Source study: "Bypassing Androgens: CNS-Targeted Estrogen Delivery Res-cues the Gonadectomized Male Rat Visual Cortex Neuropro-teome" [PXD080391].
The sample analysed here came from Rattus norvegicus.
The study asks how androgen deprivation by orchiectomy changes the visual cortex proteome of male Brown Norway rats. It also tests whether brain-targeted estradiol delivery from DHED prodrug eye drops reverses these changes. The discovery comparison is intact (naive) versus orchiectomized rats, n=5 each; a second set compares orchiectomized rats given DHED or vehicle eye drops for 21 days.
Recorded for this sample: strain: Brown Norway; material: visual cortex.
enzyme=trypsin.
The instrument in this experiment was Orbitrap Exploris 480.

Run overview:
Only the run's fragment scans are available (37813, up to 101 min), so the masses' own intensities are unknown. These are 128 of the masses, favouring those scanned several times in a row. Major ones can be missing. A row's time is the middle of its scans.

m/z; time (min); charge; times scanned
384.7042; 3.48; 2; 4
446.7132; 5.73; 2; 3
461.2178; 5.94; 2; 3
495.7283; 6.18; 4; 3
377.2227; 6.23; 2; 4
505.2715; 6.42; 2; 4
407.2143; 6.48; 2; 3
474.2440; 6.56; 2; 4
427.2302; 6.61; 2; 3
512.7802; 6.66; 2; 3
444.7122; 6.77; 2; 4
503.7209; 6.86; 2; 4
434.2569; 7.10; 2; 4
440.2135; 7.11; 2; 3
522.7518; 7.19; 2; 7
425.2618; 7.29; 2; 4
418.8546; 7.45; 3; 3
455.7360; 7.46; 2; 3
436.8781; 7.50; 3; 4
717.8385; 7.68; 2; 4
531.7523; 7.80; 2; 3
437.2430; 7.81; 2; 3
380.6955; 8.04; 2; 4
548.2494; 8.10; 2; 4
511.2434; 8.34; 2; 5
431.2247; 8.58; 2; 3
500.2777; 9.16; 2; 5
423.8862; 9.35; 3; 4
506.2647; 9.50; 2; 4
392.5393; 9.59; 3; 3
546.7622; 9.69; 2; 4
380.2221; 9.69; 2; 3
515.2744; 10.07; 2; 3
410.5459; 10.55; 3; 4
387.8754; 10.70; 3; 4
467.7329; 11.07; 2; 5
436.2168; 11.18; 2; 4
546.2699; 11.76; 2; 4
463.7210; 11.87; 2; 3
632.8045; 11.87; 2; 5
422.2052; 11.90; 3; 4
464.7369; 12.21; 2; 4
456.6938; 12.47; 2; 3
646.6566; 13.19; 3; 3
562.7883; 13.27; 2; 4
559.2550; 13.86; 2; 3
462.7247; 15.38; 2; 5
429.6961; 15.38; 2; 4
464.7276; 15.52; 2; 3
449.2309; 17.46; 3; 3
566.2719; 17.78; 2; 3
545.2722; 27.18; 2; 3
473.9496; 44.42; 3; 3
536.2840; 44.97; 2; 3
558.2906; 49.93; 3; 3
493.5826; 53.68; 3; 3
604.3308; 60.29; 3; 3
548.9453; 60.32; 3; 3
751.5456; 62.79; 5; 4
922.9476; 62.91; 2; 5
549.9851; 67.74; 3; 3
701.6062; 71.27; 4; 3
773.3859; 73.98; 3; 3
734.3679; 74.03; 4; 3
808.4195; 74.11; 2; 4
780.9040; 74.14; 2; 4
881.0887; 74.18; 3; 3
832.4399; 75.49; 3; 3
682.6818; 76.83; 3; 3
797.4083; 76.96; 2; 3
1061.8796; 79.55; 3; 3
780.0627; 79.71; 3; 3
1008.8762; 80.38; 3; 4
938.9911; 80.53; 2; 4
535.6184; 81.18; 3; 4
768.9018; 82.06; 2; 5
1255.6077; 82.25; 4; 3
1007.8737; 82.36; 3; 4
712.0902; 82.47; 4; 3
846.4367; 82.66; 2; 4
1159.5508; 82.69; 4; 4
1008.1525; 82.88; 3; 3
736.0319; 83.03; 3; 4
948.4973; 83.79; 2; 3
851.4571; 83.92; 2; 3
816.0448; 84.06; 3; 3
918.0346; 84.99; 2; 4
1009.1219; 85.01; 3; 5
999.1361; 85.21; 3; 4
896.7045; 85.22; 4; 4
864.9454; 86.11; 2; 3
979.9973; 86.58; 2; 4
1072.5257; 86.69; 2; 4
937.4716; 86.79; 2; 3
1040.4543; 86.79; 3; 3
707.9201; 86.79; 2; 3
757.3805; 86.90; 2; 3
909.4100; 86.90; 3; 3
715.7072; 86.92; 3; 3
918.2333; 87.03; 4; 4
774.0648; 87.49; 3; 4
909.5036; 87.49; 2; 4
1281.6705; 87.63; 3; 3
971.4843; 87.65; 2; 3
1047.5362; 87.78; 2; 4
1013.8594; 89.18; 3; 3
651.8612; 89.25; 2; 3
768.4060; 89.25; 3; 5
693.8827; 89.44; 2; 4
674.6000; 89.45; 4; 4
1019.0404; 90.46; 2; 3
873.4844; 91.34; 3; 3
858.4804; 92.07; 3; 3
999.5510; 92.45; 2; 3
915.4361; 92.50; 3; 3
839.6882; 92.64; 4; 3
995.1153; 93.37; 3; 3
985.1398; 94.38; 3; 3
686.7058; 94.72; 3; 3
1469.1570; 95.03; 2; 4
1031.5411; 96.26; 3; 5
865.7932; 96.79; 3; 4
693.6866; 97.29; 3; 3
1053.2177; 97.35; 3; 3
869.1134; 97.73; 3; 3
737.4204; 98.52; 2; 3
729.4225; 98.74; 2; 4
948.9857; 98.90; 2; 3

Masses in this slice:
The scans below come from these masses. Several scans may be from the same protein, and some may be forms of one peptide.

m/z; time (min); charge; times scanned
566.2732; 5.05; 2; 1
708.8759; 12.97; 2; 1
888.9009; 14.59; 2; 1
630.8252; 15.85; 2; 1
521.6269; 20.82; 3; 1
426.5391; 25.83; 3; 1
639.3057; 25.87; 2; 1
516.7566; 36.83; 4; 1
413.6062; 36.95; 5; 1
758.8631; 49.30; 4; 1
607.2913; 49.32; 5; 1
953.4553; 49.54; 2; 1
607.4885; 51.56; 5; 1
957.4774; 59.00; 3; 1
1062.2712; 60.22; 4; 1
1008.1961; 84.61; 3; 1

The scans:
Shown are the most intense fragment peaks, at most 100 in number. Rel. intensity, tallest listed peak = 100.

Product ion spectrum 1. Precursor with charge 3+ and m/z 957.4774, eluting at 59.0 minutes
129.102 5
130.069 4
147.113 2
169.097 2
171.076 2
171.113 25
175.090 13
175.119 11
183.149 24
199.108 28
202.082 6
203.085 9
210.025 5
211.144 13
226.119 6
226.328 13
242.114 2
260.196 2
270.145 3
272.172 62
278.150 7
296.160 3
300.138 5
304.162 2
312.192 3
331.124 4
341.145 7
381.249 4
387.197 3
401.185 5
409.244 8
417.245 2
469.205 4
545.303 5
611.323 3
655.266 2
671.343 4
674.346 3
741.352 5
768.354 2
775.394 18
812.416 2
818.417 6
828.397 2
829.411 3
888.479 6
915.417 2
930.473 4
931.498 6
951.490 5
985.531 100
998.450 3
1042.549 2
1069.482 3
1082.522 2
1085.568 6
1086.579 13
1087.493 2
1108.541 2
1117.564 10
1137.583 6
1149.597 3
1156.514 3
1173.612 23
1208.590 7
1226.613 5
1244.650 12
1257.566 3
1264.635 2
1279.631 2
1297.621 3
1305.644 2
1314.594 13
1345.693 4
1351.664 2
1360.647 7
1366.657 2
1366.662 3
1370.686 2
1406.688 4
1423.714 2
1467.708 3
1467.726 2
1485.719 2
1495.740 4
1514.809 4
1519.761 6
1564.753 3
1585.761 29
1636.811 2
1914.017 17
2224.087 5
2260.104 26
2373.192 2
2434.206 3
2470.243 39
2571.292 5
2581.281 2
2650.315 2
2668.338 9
Possible peptides:
- MAPTPIPTRSPSDSSTASTPITEQIER [99%]
Source protein: Drebrin (Dbn1, Q07266)
Assignments: int. AP 169.097 | int. PT-CO 171.113 | a2 175.090 | y1 175.119 | int. PI-CO 183.149 | int. PT 199.108 | b2 203.085 | int. PI 211.144 | int. APT 270.145 | int. PTP-H2O 278.150 | int. PTP 296.160 | b3 300.138 | y2 304.162 | int. TPI 312.192 | b4 401.185 | int. PTPI 409.244 | y3 417.245 | y4 545.303 | b6 611.323 | y5 674.346 | y6 775.394 | y7 888.479 | y8 985.531 | y9 1086.579 | y10 1173.612 | y11 1244.650 | y12 1345.693 | b13 1351.664 | y14 1519.761 | y21 2260.104 | y22 2373.192 | y23 2470.243 | y24 2571.292 | y25-H2O 2650.315 | y25 2668.338
Apparently also in the isolation window: NSEPQDQGELFQGVDPR (2+, m/z 958.44): b2 202.082 | y2 272.172 | b3 331.124 | y3 387.197 | y6 671.343 | y7 818.417 | y8 931.498 | y10 1117.564 | y12 1360.647 | y14 1585.761

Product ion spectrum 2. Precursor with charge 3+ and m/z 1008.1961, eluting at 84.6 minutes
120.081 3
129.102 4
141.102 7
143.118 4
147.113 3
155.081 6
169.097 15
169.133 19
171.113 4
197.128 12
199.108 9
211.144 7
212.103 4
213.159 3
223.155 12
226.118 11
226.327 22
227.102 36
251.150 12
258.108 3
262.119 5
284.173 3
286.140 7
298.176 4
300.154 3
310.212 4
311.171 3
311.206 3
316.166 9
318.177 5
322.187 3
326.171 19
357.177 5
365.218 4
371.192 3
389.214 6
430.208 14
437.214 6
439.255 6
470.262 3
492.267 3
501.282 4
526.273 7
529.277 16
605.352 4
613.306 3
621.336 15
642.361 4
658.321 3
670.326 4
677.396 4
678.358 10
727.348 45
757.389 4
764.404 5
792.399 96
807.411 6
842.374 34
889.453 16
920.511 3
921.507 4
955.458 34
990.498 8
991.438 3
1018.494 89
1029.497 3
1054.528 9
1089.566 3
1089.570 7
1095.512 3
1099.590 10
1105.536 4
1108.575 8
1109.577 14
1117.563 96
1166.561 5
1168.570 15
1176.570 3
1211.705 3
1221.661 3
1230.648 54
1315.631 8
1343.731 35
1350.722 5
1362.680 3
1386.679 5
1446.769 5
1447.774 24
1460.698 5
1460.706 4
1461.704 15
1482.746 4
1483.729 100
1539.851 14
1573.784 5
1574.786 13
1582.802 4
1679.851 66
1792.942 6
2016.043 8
Possible peptides: unassigned

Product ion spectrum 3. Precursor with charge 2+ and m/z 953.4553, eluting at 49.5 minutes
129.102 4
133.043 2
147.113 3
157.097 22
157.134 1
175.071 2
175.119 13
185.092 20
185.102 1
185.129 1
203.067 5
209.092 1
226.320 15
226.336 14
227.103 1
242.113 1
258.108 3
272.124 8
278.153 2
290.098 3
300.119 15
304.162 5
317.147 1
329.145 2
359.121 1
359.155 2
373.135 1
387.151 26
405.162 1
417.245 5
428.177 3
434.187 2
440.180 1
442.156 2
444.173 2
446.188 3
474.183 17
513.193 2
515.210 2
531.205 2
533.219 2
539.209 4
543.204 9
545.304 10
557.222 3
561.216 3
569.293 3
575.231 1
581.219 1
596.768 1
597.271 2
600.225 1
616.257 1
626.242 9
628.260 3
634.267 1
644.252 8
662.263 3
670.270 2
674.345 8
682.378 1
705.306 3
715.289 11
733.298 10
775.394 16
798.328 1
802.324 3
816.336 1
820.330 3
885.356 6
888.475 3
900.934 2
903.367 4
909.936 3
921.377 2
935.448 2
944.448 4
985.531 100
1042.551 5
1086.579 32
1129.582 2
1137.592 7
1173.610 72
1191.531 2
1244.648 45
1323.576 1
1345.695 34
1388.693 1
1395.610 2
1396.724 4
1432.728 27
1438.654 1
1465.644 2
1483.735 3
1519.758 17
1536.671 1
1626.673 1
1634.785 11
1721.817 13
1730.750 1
Against scan 1, the neutral mass is about 964.51 Da lighter. Recurring here: that scan's y6, y7, y8, y9, y10, y11, y12 and y14. Moved by the same mass: scan 1's b13 to 387.151 (b4 here).
Possible peptides:
- SPSDSSTASTPITEQIER [99%]
Source protein: Drebrin (Dbn1, Q07266)
Assignments: a2 157.097 | int. SS 175.071 | y1 175.119 | b2 185.092 | int. SD 203.067 | int. EQ 258.108 | b3 272.124 | int. SDS 290.098 | int. PSD 300.119 | y2 304.162 | a4 359.155 | b4 387.151 | y3 417.245 | a5 446.188 | b5 474.183 | a6 533.219 | b6-H2O 543.204 | y4 545.304 | b6 561.216 | int. PITEQ 569.293 | int. PSDSST 575.231 | a7 634.267 | b7-H2O 644.252 | b7 662.263 | y5 674.345 | int. PITEQI 682.378 | a8 705.306 | b8-H2O 715.289 | b8 733.298 | y6 775.394 | b9-H2O 802.324 | b9 820.330 | y7 888.475 | y17-H2O 2+ 900.934 | b10-H2O 903.367 | y17 2+ 909.936 | b10 921.377 | p-H2O 2+ 944.448 | y8 985.531 | y9 1086.579 | y10 1173.610 | y11 1244.648 | y12 1345.695 | y13 1432.728 | y14 1519.758 | y15 1634.785 | y16 1721.817

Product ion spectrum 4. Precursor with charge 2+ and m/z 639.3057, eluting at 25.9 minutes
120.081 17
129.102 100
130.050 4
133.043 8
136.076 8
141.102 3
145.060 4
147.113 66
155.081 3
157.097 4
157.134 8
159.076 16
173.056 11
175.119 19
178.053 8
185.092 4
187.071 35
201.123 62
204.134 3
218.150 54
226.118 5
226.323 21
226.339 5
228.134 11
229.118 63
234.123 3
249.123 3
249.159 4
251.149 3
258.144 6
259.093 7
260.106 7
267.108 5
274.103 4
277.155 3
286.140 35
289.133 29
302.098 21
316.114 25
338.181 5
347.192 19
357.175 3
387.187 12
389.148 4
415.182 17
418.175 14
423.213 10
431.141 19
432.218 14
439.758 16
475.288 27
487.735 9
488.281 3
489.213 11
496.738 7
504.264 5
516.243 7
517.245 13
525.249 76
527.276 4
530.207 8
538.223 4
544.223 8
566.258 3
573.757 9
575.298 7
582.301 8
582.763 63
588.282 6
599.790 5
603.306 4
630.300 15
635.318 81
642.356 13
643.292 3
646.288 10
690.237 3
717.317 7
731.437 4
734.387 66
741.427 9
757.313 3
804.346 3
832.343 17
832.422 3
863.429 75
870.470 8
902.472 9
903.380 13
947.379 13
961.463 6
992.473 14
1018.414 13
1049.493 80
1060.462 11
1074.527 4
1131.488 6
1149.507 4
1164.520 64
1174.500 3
Possible peptides:
- LDGEEVC(+57.02)KEAK [99%]
Source protein: Drebrin (Dbn1, Q07266)
Assignments: y1-H2O 129.102 | imm C(cam) 133.043 | int. DG-CO 145.060 | y1 147.113 | int. GE-CO 159.076 | int. DG 173.056 | int. GE 187.071 | a2 201.123 | y2 218.150 | b2 229.118 | a3 258.144 | int. EE 259.093 | int. VC(+57.02) 260.106 | b3 286.140 | int. C(+57.02)K 289.133 | int. DGE 302.098 | int. GEE 316.114 | y3 347.192 | a4 387.187 | int. EVC(+57.02) 389.148 | b4 415.182 | int. C(+57.02)KE 418.175 | y7-H2O 2+ 423.213 | int. DGEE 431.141 | y7 2+ 432.218 | y4 475.288 | y8-H2O 2+ 487.735 | int. C(+57.02)KEA 489.213 | y8 2+ 496.738 | y9-H2O 2+ 516.243 | int. EVC(+57.02)K 517.245 | y9 2+ 525.249 | b5 544.223 | b10 2+ 566.258 | y10-H2O 2+ 573.757 | y10 2+ 582.763 | p-H2O 2+ 630.300 | y5 635.318 | b6 643.292 | y6 734.387 | y7 863.429 | y8 992.473 | y9 1049.493 | b9 1060.462 | b10 1131.488 | y10 1164.520

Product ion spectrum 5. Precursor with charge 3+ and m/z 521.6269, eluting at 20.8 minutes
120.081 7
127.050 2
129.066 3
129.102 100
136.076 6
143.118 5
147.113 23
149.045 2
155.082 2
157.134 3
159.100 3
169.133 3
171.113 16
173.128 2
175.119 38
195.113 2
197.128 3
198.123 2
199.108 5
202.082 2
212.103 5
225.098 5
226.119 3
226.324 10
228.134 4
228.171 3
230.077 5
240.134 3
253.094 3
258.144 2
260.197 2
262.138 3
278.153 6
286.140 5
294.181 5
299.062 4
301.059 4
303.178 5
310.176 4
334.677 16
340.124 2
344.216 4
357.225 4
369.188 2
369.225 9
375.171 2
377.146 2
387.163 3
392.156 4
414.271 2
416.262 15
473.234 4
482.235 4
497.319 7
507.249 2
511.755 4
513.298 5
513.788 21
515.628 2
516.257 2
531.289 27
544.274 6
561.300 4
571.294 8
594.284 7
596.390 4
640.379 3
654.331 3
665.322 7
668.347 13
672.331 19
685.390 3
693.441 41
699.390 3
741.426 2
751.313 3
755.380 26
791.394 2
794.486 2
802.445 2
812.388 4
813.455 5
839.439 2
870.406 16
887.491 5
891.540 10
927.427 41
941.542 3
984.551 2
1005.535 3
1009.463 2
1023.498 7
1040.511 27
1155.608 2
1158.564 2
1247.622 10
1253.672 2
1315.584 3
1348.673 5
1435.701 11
Possible peptides:
- KGSEAAQPTPVKPPR [99%]
Source protein: Caveolae-associated protein 3 (Cavin3, Q9Z1H9)
Assignments: y1 175.119 | y3 369.225 | b5 473.234 | y4 497.319 | p-H2O 3+ 515.628 | b6 544.274 | y5 596.390 | b7 672.331 | y6 693.441 | y7 794.486 | y8 891.540
Apparently also in the isolation window: LGDSHDLQR (2+, m/z 520.76): b2 171.113 | b3 286.140 | y2 303.178 | y3 416.262 | y4 531.289 | y5 668.347 | y6 755.380 | y7 870.406 | y8 927.427

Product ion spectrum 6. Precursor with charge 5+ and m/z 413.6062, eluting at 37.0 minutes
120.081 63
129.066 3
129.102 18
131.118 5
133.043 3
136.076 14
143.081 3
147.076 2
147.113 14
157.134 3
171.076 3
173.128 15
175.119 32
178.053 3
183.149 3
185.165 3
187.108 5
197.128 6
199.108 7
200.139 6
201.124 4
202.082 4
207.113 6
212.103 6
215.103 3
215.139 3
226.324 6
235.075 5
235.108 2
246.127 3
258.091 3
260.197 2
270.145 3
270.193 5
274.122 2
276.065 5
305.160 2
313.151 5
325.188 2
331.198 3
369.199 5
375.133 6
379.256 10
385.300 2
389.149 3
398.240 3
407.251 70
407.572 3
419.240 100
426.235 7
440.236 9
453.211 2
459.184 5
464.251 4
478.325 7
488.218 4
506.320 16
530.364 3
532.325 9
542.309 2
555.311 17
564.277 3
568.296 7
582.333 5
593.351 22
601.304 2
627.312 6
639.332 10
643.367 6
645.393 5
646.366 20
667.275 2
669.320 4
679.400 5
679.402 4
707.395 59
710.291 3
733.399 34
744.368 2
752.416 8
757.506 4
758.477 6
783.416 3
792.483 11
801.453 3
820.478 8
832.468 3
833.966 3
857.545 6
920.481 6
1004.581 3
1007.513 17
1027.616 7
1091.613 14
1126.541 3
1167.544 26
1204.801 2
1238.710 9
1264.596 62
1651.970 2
Possible peptides:
- TPNLSSSLPC(+57.02)SHLDSHRR [99%]
Source protein: Drebrin (Dbn1, Q07266)
Assignments: imm C(cam) 133.043 | y1 175.119 | b2 199.108 | b3 313.151 | a4 398.240 | b4 426.235 | y4 555.311 | b7-H2O 669.320 | y6 783.416 | y7 920.481 | y8 1007.513 | y9 1167.544 | y10 1264.596
Apparently also in the isolation window: RLHVSNIPFR (3+, m/z 413.58): b2 270.193 | b3 407.251 | y3 419.240 | b4 506.320 | y4 532.325 | b5 593.351 | y5 646.366 | b6 707.395 | y6 733.399 | b7 820.478 | y7 832.468

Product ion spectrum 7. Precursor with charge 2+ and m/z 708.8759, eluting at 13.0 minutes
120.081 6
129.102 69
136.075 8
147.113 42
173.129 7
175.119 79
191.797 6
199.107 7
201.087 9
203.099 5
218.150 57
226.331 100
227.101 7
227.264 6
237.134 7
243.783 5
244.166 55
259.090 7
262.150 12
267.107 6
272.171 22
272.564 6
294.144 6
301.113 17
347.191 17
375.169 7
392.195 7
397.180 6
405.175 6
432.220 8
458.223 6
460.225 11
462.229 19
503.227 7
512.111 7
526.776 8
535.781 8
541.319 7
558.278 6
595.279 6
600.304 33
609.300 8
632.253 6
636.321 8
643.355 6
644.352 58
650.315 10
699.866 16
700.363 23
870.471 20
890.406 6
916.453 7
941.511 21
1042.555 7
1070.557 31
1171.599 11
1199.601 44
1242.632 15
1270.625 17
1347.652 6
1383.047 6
Possible peptides:
- RKQQSLEAEEAK [99%]
Source protein: Drebrin (Dbn1, Q07266)
Assignments: y1-H2O 129.102 | y1 147.113 | y2 218.150 | y3 347.191 | y4-H2O 458.223 | b9-H2O 2+ 526.776 | b9 2+ 535.781 | b4 541.319 | b10 2+ 600.304 | p-H2O 2+ 699.866 | p-NH3 2+ 700.363 | b7 870.471 | b8 941.511 | a9 1042.555 | b9 1070.557 | a10 1171.599 | b10 1199.601 | y11-H2O 1242.632 | b11 1270.625

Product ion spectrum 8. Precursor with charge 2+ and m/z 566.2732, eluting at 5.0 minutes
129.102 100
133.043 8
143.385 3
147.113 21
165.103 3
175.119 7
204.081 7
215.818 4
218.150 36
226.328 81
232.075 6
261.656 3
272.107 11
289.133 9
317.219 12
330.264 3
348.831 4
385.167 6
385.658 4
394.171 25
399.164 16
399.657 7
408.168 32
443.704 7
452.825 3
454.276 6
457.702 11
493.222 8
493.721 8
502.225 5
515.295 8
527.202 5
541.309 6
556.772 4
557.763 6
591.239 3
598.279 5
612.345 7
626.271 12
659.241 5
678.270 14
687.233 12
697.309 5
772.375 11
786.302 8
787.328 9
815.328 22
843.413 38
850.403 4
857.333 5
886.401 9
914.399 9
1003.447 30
Possible peptides:
- KC(+57.02)AC(+57.02)ASHVAK [99%]
Source protein: Drebrin (Dbn1, Q07266)
Assignments: y1-H2O 129.102 | imm C(cam) 133.043 | y1 147.113 | int. C(+57.02)A-CO 204.081 | y2 218.150 | int. C(+57.02)A 232.075 | b2-NH3 272.107 | b2 289.133 | y3 317.219 | b7-H2O 2+ 399.164 | b7-NH3 2+ 399.657 | b7 2+ 408.168 | y4 454.276 | b8 2+ 457.702 | b9 2+ 493.222 | b9 2+ M+1 493.721 | y9 2+ 502.225 | y5 541.309 | p-NH3 2+ 557.763 | b5 591.239 | y6 612.345 | b6 678.270 | y7 772.375 | b7 815.328 | y8 843.413 | a8 886.401 | b8 914.399 | y9 1003.447

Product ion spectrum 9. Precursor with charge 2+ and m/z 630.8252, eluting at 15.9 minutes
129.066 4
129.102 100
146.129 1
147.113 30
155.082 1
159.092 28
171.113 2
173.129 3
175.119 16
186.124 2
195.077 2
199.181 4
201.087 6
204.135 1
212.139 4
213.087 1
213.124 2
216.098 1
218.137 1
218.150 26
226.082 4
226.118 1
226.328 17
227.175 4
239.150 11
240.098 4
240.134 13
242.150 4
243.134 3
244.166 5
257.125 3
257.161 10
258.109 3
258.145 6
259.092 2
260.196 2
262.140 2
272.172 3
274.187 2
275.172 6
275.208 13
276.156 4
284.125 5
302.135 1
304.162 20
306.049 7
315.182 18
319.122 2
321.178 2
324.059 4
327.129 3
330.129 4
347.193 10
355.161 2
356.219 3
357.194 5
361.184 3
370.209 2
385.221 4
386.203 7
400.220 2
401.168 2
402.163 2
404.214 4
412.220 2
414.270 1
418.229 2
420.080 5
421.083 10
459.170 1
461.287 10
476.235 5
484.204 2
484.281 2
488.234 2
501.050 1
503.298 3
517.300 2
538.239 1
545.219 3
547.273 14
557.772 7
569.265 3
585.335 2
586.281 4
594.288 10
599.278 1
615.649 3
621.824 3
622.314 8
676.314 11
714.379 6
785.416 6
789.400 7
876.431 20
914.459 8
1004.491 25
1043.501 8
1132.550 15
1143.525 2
Against scan 7, the neutral mass is about 156.10 Da lighter. Recurring here: that scan's y1, y2 and y3. Shifted by that mass: scan 7's b4 to 385.221 (b3 here), b7 to 714.379 (b6 here), b8 to 785.416 (b7 here), b9 to 914.459 (b8 here), b10 to 1043.501 (b9 here).
Possible peptides:
- KQQSLEAEEAK [99%]
Source protein: Drebrin (Dbn1, Q07266)
Assignments: y1-H2O 129.102 | y1 147.113 | y2 218.150 | b2-H2O 239.150 | b2-NH3 240.134 | b2 257.161 | int. EAE 330.129 | y3 347.193 | b3 385.221 | int. AEEA 401.168 | int. EAEE 459.170 | y4 476.235 | y5 547.273 | b10 2+ 557.772 | b5 585.335 | p-H2O 2+ 621.824 | p-NH3 2+ 622.314 | y6 676.314 | b6 714.379 | b7 785.416 | y7 789.400 | y8 876.431 | b8 914.459 | y9 1004.491 | b9 1043.501 | y10 1132.550

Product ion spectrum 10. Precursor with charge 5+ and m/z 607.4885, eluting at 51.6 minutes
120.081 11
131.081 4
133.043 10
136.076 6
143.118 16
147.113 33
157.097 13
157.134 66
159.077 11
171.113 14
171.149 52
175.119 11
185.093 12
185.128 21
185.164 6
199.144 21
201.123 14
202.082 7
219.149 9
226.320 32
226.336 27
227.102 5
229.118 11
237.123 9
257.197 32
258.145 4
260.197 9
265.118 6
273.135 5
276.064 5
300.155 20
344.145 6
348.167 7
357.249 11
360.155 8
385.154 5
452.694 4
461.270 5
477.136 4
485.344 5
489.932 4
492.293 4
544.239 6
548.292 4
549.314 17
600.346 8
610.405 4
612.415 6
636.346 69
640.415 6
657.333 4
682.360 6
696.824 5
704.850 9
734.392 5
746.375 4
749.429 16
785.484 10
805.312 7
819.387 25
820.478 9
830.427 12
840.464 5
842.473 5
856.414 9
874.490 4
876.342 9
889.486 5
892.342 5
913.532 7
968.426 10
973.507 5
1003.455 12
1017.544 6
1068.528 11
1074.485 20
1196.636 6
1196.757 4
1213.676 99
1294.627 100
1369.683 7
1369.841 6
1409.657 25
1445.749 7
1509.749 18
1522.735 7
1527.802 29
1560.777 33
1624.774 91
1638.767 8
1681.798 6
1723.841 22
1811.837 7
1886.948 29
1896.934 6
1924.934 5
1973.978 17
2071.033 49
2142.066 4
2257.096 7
Possible peptides:
- VASASGGSC(+57.02)DAPSPFN(+0.98)HRPGRPYC(+57.02)PFIK [85%]
- anything else [15%]
Source protein: Drebrin (Dbn1, Q07266)
Assignments: imm F 120.081 | imm C(cam) 133.043 | imm Y 136.076 | a2 143.118 | y1 147.113 | b2 171.113 | b3 258.145 | y2 260.197 | b10 892.342 | b20-H2O 2+ 968.426 | y12 1527.802 | y15 1886.948 | y16 1973.978 | y17 2071.033 | y18 2142.066 | y19 2257.096

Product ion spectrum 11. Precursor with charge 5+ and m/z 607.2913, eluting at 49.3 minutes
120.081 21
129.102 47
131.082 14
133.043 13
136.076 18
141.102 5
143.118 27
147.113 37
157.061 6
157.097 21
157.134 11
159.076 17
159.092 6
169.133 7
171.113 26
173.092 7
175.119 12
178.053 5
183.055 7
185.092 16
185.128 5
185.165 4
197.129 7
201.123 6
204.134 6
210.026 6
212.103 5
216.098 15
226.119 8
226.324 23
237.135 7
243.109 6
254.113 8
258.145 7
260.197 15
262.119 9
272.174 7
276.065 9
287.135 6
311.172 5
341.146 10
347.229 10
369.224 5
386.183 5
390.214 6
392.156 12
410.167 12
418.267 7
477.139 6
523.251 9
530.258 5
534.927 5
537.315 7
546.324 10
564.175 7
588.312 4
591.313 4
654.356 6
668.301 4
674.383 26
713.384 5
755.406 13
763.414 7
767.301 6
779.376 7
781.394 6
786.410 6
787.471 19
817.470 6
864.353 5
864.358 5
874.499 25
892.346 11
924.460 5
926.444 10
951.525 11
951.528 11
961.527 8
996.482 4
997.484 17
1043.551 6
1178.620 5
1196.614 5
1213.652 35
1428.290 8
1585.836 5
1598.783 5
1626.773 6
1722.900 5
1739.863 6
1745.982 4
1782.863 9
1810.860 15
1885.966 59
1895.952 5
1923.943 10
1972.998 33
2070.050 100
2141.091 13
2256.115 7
Relative to scan 10, this peptide measures about 0.99 Da lighter. Shared peaks include scan 10's b2, b3, b10, y1 and y2. Shifted by that mass: that scan's y15 to 1885.966, y16 to 1972.998, y17 to 2070.050, y18 to 2141.091, y19 to 2256.115.
Possible peptides:
- VASASGGSC(+57.02)DAPSPFNHRPGRPYC(+57.02)PFIK [90%]
Source protein: Drebrin (Dbn1, Q07266)
Assignments: imm F 120.081 | y1-H2O 129.102 | imm C(cam) 133.043 | imm Y 136.076 | a2 143.118 | y1 147.113 | b2 171.113 | y3 2+ 204.134 | int. ASG 216.098 | b3 258.145 | y2 260.197 | b4-H2O 311.172 | b7 530.258 | a10 864.353 | b10 892.346 | y7 924.460 | y15 1885.966 | y16 1972.998 | y17 2070.050 | y18 2141.091 | y19 2256.115

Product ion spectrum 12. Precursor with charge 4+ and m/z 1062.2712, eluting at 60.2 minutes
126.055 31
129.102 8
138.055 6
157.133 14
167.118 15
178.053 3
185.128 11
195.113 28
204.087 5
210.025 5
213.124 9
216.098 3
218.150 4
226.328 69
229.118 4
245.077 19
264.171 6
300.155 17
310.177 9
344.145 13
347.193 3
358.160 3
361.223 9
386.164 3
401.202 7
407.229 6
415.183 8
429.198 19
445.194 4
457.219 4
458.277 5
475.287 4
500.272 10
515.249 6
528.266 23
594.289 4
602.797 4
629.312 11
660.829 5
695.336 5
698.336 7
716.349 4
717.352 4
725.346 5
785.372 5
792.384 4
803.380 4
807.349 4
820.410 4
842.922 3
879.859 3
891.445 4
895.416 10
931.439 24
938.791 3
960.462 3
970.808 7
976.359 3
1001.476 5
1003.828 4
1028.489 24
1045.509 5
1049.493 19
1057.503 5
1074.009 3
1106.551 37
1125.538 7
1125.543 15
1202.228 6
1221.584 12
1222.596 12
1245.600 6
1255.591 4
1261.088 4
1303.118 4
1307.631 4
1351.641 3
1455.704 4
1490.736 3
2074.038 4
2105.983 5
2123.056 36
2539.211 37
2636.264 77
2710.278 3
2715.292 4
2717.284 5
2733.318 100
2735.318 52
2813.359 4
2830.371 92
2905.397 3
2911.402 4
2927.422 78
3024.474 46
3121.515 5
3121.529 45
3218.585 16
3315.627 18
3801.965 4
Compared with scan 4, this peptide measures about 2968.46 Da heavier. The peaks in common include that scan's y2, y3, y4 and y9.
Possible peptides:
- ALDEVTSSQPPPPPPPPPPAQEAQESAPRLDGEEVC(+57.02)KEAK [99%]
Source protein: Drebrin (Dbn1, Q07266)
Assignments: y1-H2O 129.102 | a2 157.133 | b2-H2O 167.118 | b2 185.128 | int. PP 195.113 | int. SQ 216.098 | y2 218.150 | int. LD 229.118 | int. DE 245.077 | b3 300.155 | int. DEV 344.145 | y3 347.193 | int. LDE 358.160 | a4 401.202 | int. LDGE 415.183 | b4 429.198 | int. DEVT 445.194 | y4 475.287 | a5 500.272 | b5 528.266 | int. PPAQEA 594.289 | b6 629.312 | b7-H2O 698.336 | b7 716.349 | y12 2+ 717.352 | b8-H2O 785.372 | b8 803.380 | b9 931.439 | b10 1028.489 | y9 1049.493 | b11 1125.543 | y22 2+ 1221.584 | b12 1222.596 | y27-NH3 2+ 1455.704 | y23 2539.211 | y24 2636.264 | y25-H2O 2715.292 | y25 2733.318 | b28 2813.359 | y26 2830.371 | y27 2927.422 | y28 3024.474 | y29 3121.529 | y30 3218.585 | y31 3315.627

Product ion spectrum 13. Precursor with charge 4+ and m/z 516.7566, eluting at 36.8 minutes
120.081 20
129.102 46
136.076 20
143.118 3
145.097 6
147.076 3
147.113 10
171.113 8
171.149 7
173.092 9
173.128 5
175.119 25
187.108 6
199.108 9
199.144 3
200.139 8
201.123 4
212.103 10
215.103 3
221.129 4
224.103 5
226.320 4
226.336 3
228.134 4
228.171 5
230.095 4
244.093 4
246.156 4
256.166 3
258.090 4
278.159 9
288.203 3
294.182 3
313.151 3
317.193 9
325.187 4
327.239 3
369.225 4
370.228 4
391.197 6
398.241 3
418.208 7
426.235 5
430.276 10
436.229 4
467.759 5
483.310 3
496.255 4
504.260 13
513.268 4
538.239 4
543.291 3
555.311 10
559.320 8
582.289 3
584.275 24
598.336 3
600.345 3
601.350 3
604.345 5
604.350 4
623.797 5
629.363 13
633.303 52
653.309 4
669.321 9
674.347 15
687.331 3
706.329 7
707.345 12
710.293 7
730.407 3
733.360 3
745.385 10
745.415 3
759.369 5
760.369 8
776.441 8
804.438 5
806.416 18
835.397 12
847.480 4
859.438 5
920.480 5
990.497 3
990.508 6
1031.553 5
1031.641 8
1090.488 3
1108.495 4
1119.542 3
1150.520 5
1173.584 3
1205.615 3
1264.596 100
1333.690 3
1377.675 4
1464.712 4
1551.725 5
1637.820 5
Same neutral mass as scan 6, in a different charge state and at about the same time. Shared peaks include scan 6's b2, b3, b4, y1, y4, y7 and y10.
Possible peptides:
- TPNLSSSLPC(+57.02)SHLDSHRR [99%]
Source protein: Drebrin (Dbn1, Q07266)
Assignments: a2 171.113 | y1 175.119 | b2 199.108 | y4 2+ 278.159 | b3 313.151 | int. PNL 325.187 | a4 398.241 | b4 426.235 | y8 2+ 504.260 | b5 513.268 | y4 555.311 | b6-H2O 582.289 | y9 2+ 584.275 | y10-H2O 2+ 623.797 | y5-NH3 653.309 | b7-H2O 669.321 | b7 687.331 | int. PC(+57.02)SHLD 710.293 | y7 920.480 | y9-NH3 1150.520 | y10 1264.596 | y11 1377.675 | y12 1464.712
Apparently also in the isolation window: SKRPTSFADELAAR (3+, m/z 516.94): y2 246.156 | y3 317.193 | y4 430.276 | y5 559.320 | y6 674.347 | y7 745.385 | b7 804.438 | b9 990.497 | b10 1119.542 | y12 1333.690

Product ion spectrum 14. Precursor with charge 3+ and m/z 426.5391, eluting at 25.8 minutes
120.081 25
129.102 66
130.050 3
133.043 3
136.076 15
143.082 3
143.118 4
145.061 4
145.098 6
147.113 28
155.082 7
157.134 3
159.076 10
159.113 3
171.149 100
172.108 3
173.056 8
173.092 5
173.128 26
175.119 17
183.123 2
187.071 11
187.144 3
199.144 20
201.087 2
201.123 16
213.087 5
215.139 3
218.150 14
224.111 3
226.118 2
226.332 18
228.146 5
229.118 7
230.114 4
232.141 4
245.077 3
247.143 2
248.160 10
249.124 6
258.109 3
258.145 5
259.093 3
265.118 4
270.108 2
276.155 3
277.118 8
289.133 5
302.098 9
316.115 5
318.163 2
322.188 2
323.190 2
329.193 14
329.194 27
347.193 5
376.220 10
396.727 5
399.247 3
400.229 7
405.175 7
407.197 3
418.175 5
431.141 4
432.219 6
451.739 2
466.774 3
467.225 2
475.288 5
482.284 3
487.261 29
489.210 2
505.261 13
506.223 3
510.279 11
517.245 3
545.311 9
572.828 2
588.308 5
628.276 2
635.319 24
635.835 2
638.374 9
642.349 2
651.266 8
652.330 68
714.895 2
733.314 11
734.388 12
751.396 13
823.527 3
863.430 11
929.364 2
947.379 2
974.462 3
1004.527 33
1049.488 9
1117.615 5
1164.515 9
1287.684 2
Same neutral mass as scan 4, at another charge and at about the same time. The peaks in common include scan 4's y3, y4, y5, y6, y7, y7 2+, y9 and y10.
Possible peptides:
- LDGEEVC(+57.02)KEAK [99%]
Source protein: Drebrin (Dbn1, Q07266)
Assignments: y1-H2O 129.102 | imm C(cam) 133.043 | y1 147.113 | a2 201.123 | y2 218.150 | b2 229.118 | a3 258.145 | y5 2+ 318.163 | y3 347.193 | y7 2+ 432.219 | y4 475.288 | y5 635.319 | y6 734.388 | y7 863.430 | y8-H2O 974.462 | y9 1049.488 | y10 1164.515
Apparently also in the isolation window: RAPGQKPGPDLTSAPGR (4+, m/z 426.98): y1 175.119 | b2 228.146 | y2 232.141 | y3 329.193 | y4 400.229 | y5 487.261 | b5 510.279 | y6 588.308 | b6 638.374 | b10 1004.527 | b11 1117.615

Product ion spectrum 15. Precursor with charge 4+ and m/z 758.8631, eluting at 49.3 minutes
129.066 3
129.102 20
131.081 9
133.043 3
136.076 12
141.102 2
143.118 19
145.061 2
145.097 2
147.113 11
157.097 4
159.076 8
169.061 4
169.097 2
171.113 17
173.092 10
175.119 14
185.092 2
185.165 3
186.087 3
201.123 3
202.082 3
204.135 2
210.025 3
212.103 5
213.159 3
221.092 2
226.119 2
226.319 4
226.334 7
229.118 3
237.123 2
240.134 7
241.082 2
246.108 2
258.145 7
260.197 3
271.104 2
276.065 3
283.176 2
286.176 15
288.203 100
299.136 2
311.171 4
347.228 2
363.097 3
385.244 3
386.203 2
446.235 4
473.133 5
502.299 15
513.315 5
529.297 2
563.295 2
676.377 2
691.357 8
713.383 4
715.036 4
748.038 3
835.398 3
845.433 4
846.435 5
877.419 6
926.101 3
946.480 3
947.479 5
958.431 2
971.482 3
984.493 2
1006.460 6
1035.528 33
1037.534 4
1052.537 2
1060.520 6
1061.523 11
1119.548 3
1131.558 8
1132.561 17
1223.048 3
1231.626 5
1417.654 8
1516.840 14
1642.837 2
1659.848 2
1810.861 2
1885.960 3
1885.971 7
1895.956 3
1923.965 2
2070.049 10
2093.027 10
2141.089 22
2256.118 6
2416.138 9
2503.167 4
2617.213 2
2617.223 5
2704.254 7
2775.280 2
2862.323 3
Same neutral mass as scan 11, in a different charge state and at about the same time. Shared peaks include scan 11's b3, y1, y2, y3 2+, y15, y17, y18 and y19.
Possible peptides:
- VASASGGSC(+57.02)DAPSPFNHRPGRPYC(+57.02)PFIK [90%]
Source protein: Drebrin (Dbn1, Q07266)
Assignments: y1-H2O 129.102 | imm C(cam) 133.043 | imm Y 136.076 | a2 143.118 | y1 147.113 | b2 171.113 | int. SGG 202.082 | y3 2+ 204.135 | b3-H2O 240.134 | int. SAS 246.108 | b3 258.145 | y2 260.197 | b4-H2O 311.171 | int. SC(+57.02)D 363.097 | y17 2+ 1035.528 | y19-H2O 2+ 1119.548 | y15 1885.960 | y17 2070.049 | y18 2141.089 | y19 2256.118 | y20 2416.138 | y21 2503.167 | y23 2617.223 | y24 2704.254 | y25 2775.280 | y26 2862.323

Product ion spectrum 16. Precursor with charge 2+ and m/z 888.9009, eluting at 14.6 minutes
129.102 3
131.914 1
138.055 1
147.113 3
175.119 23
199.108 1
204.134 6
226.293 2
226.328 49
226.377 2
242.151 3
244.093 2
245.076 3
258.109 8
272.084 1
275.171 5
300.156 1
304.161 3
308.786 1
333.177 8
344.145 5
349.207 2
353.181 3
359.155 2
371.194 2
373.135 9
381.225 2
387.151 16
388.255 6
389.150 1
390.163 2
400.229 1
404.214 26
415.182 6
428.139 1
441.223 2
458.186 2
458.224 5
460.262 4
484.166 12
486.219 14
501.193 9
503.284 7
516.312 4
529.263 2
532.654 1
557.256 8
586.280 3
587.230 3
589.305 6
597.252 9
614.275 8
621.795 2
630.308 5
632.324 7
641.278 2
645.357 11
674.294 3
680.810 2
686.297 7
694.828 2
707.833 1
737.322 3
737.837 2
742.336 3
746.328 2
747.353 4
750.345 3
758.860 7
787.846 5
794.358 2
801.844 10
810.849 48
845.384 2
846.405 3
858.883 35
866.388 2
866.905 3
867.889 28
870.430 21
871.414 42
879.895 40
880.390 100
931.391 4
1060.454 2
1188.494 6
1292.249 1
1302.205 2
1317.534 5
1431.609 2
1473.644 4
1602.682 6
Possible peptides:
- MEQERQEQEERER [99%]
Source protein: Drebrin (Dbn1, Q07266)
Assignments: y1 175.119 | y2 304.161 | int. EQE 387.151 | b3 389.150 | y3 460.262 | y4 589.305 | y9-NH3 2+ 621.795 | y9 2+ 630.308 | b5 674.294 | y10 2+ 694.828 | b11 2+ 737.322 | y11-NH3 2+ 750.345 | y11 2+ 758.860 | b12 2+ 801.844 | y6 846.405 | p-H2O 2+ 879.895 | p-NH3 2+ 880.390 | b7 931.391 | b9 1188.494 | b10 1317.534 | b11 1473.644 | b12 1602.682

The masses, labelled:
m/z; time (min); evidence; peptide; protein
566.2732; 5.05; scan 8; KC(+57.02)AC(+57.02)ASHVAK; Dbn1
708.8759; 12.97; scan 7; RKQQSLEAEEAK; Dbn1
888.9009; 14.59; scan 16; MEQERQEQEERER; Dbn1
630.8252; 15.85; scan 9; KQQSLEAEEAK; Dbn1
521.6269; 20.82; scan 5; KGSEAAQPTPVKPPR; Cavin3
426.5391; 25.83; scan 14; LDGEEVC(+57.02)KEAK; Dbn1
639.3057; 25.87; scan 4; LDGEEVC(+57.02)KEAK; Dbn1
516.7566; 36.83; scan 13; TPNLSSSLPC(+57.02)SHLDSHRR; Dbn1
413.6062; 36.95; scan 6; TPNLSSSLPC(+57.02)SHLDSHRR; Dbn1
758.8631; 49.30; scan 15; VASASGGSC(+57.02)DAPSPFNHRPGRPYC(+57.02)PFIK; Dbn1
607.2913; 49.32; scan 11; VASASGGSC(+57.02)DAPSPFNHRPGRPYC(+57.02)PFIK; Dbn1
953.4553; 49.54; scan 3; SPSDSSTASTPITEQIER; Dbn1
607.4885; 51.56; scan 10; VASASGGSC(+57.02)DAPSPFN(+0.98)HRPGRPYC(+57.02)PFIK; Dbn1
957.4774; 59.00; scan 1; MAPTPIPTRSPSDSSTASTPITEQIER; Dbn1
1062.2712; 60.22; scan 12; ALDEVTSSQPPPPPPPPPPAQEAQESAPRLDGEEVC(+57.02)KEAK; Dbn1
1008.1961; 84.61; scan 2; unlabelled; -

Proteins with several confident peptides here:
- Scans 1, 3, 4, 6, 7, 8, 9, 10, 11, 12, 13, 14, 15 and 16: 10 peptides of Drebrin (Dbn1, Q07266). These scans cover residues 95-104, 211-223, 237-248, 300-327 and 356-440 of its 707 residues.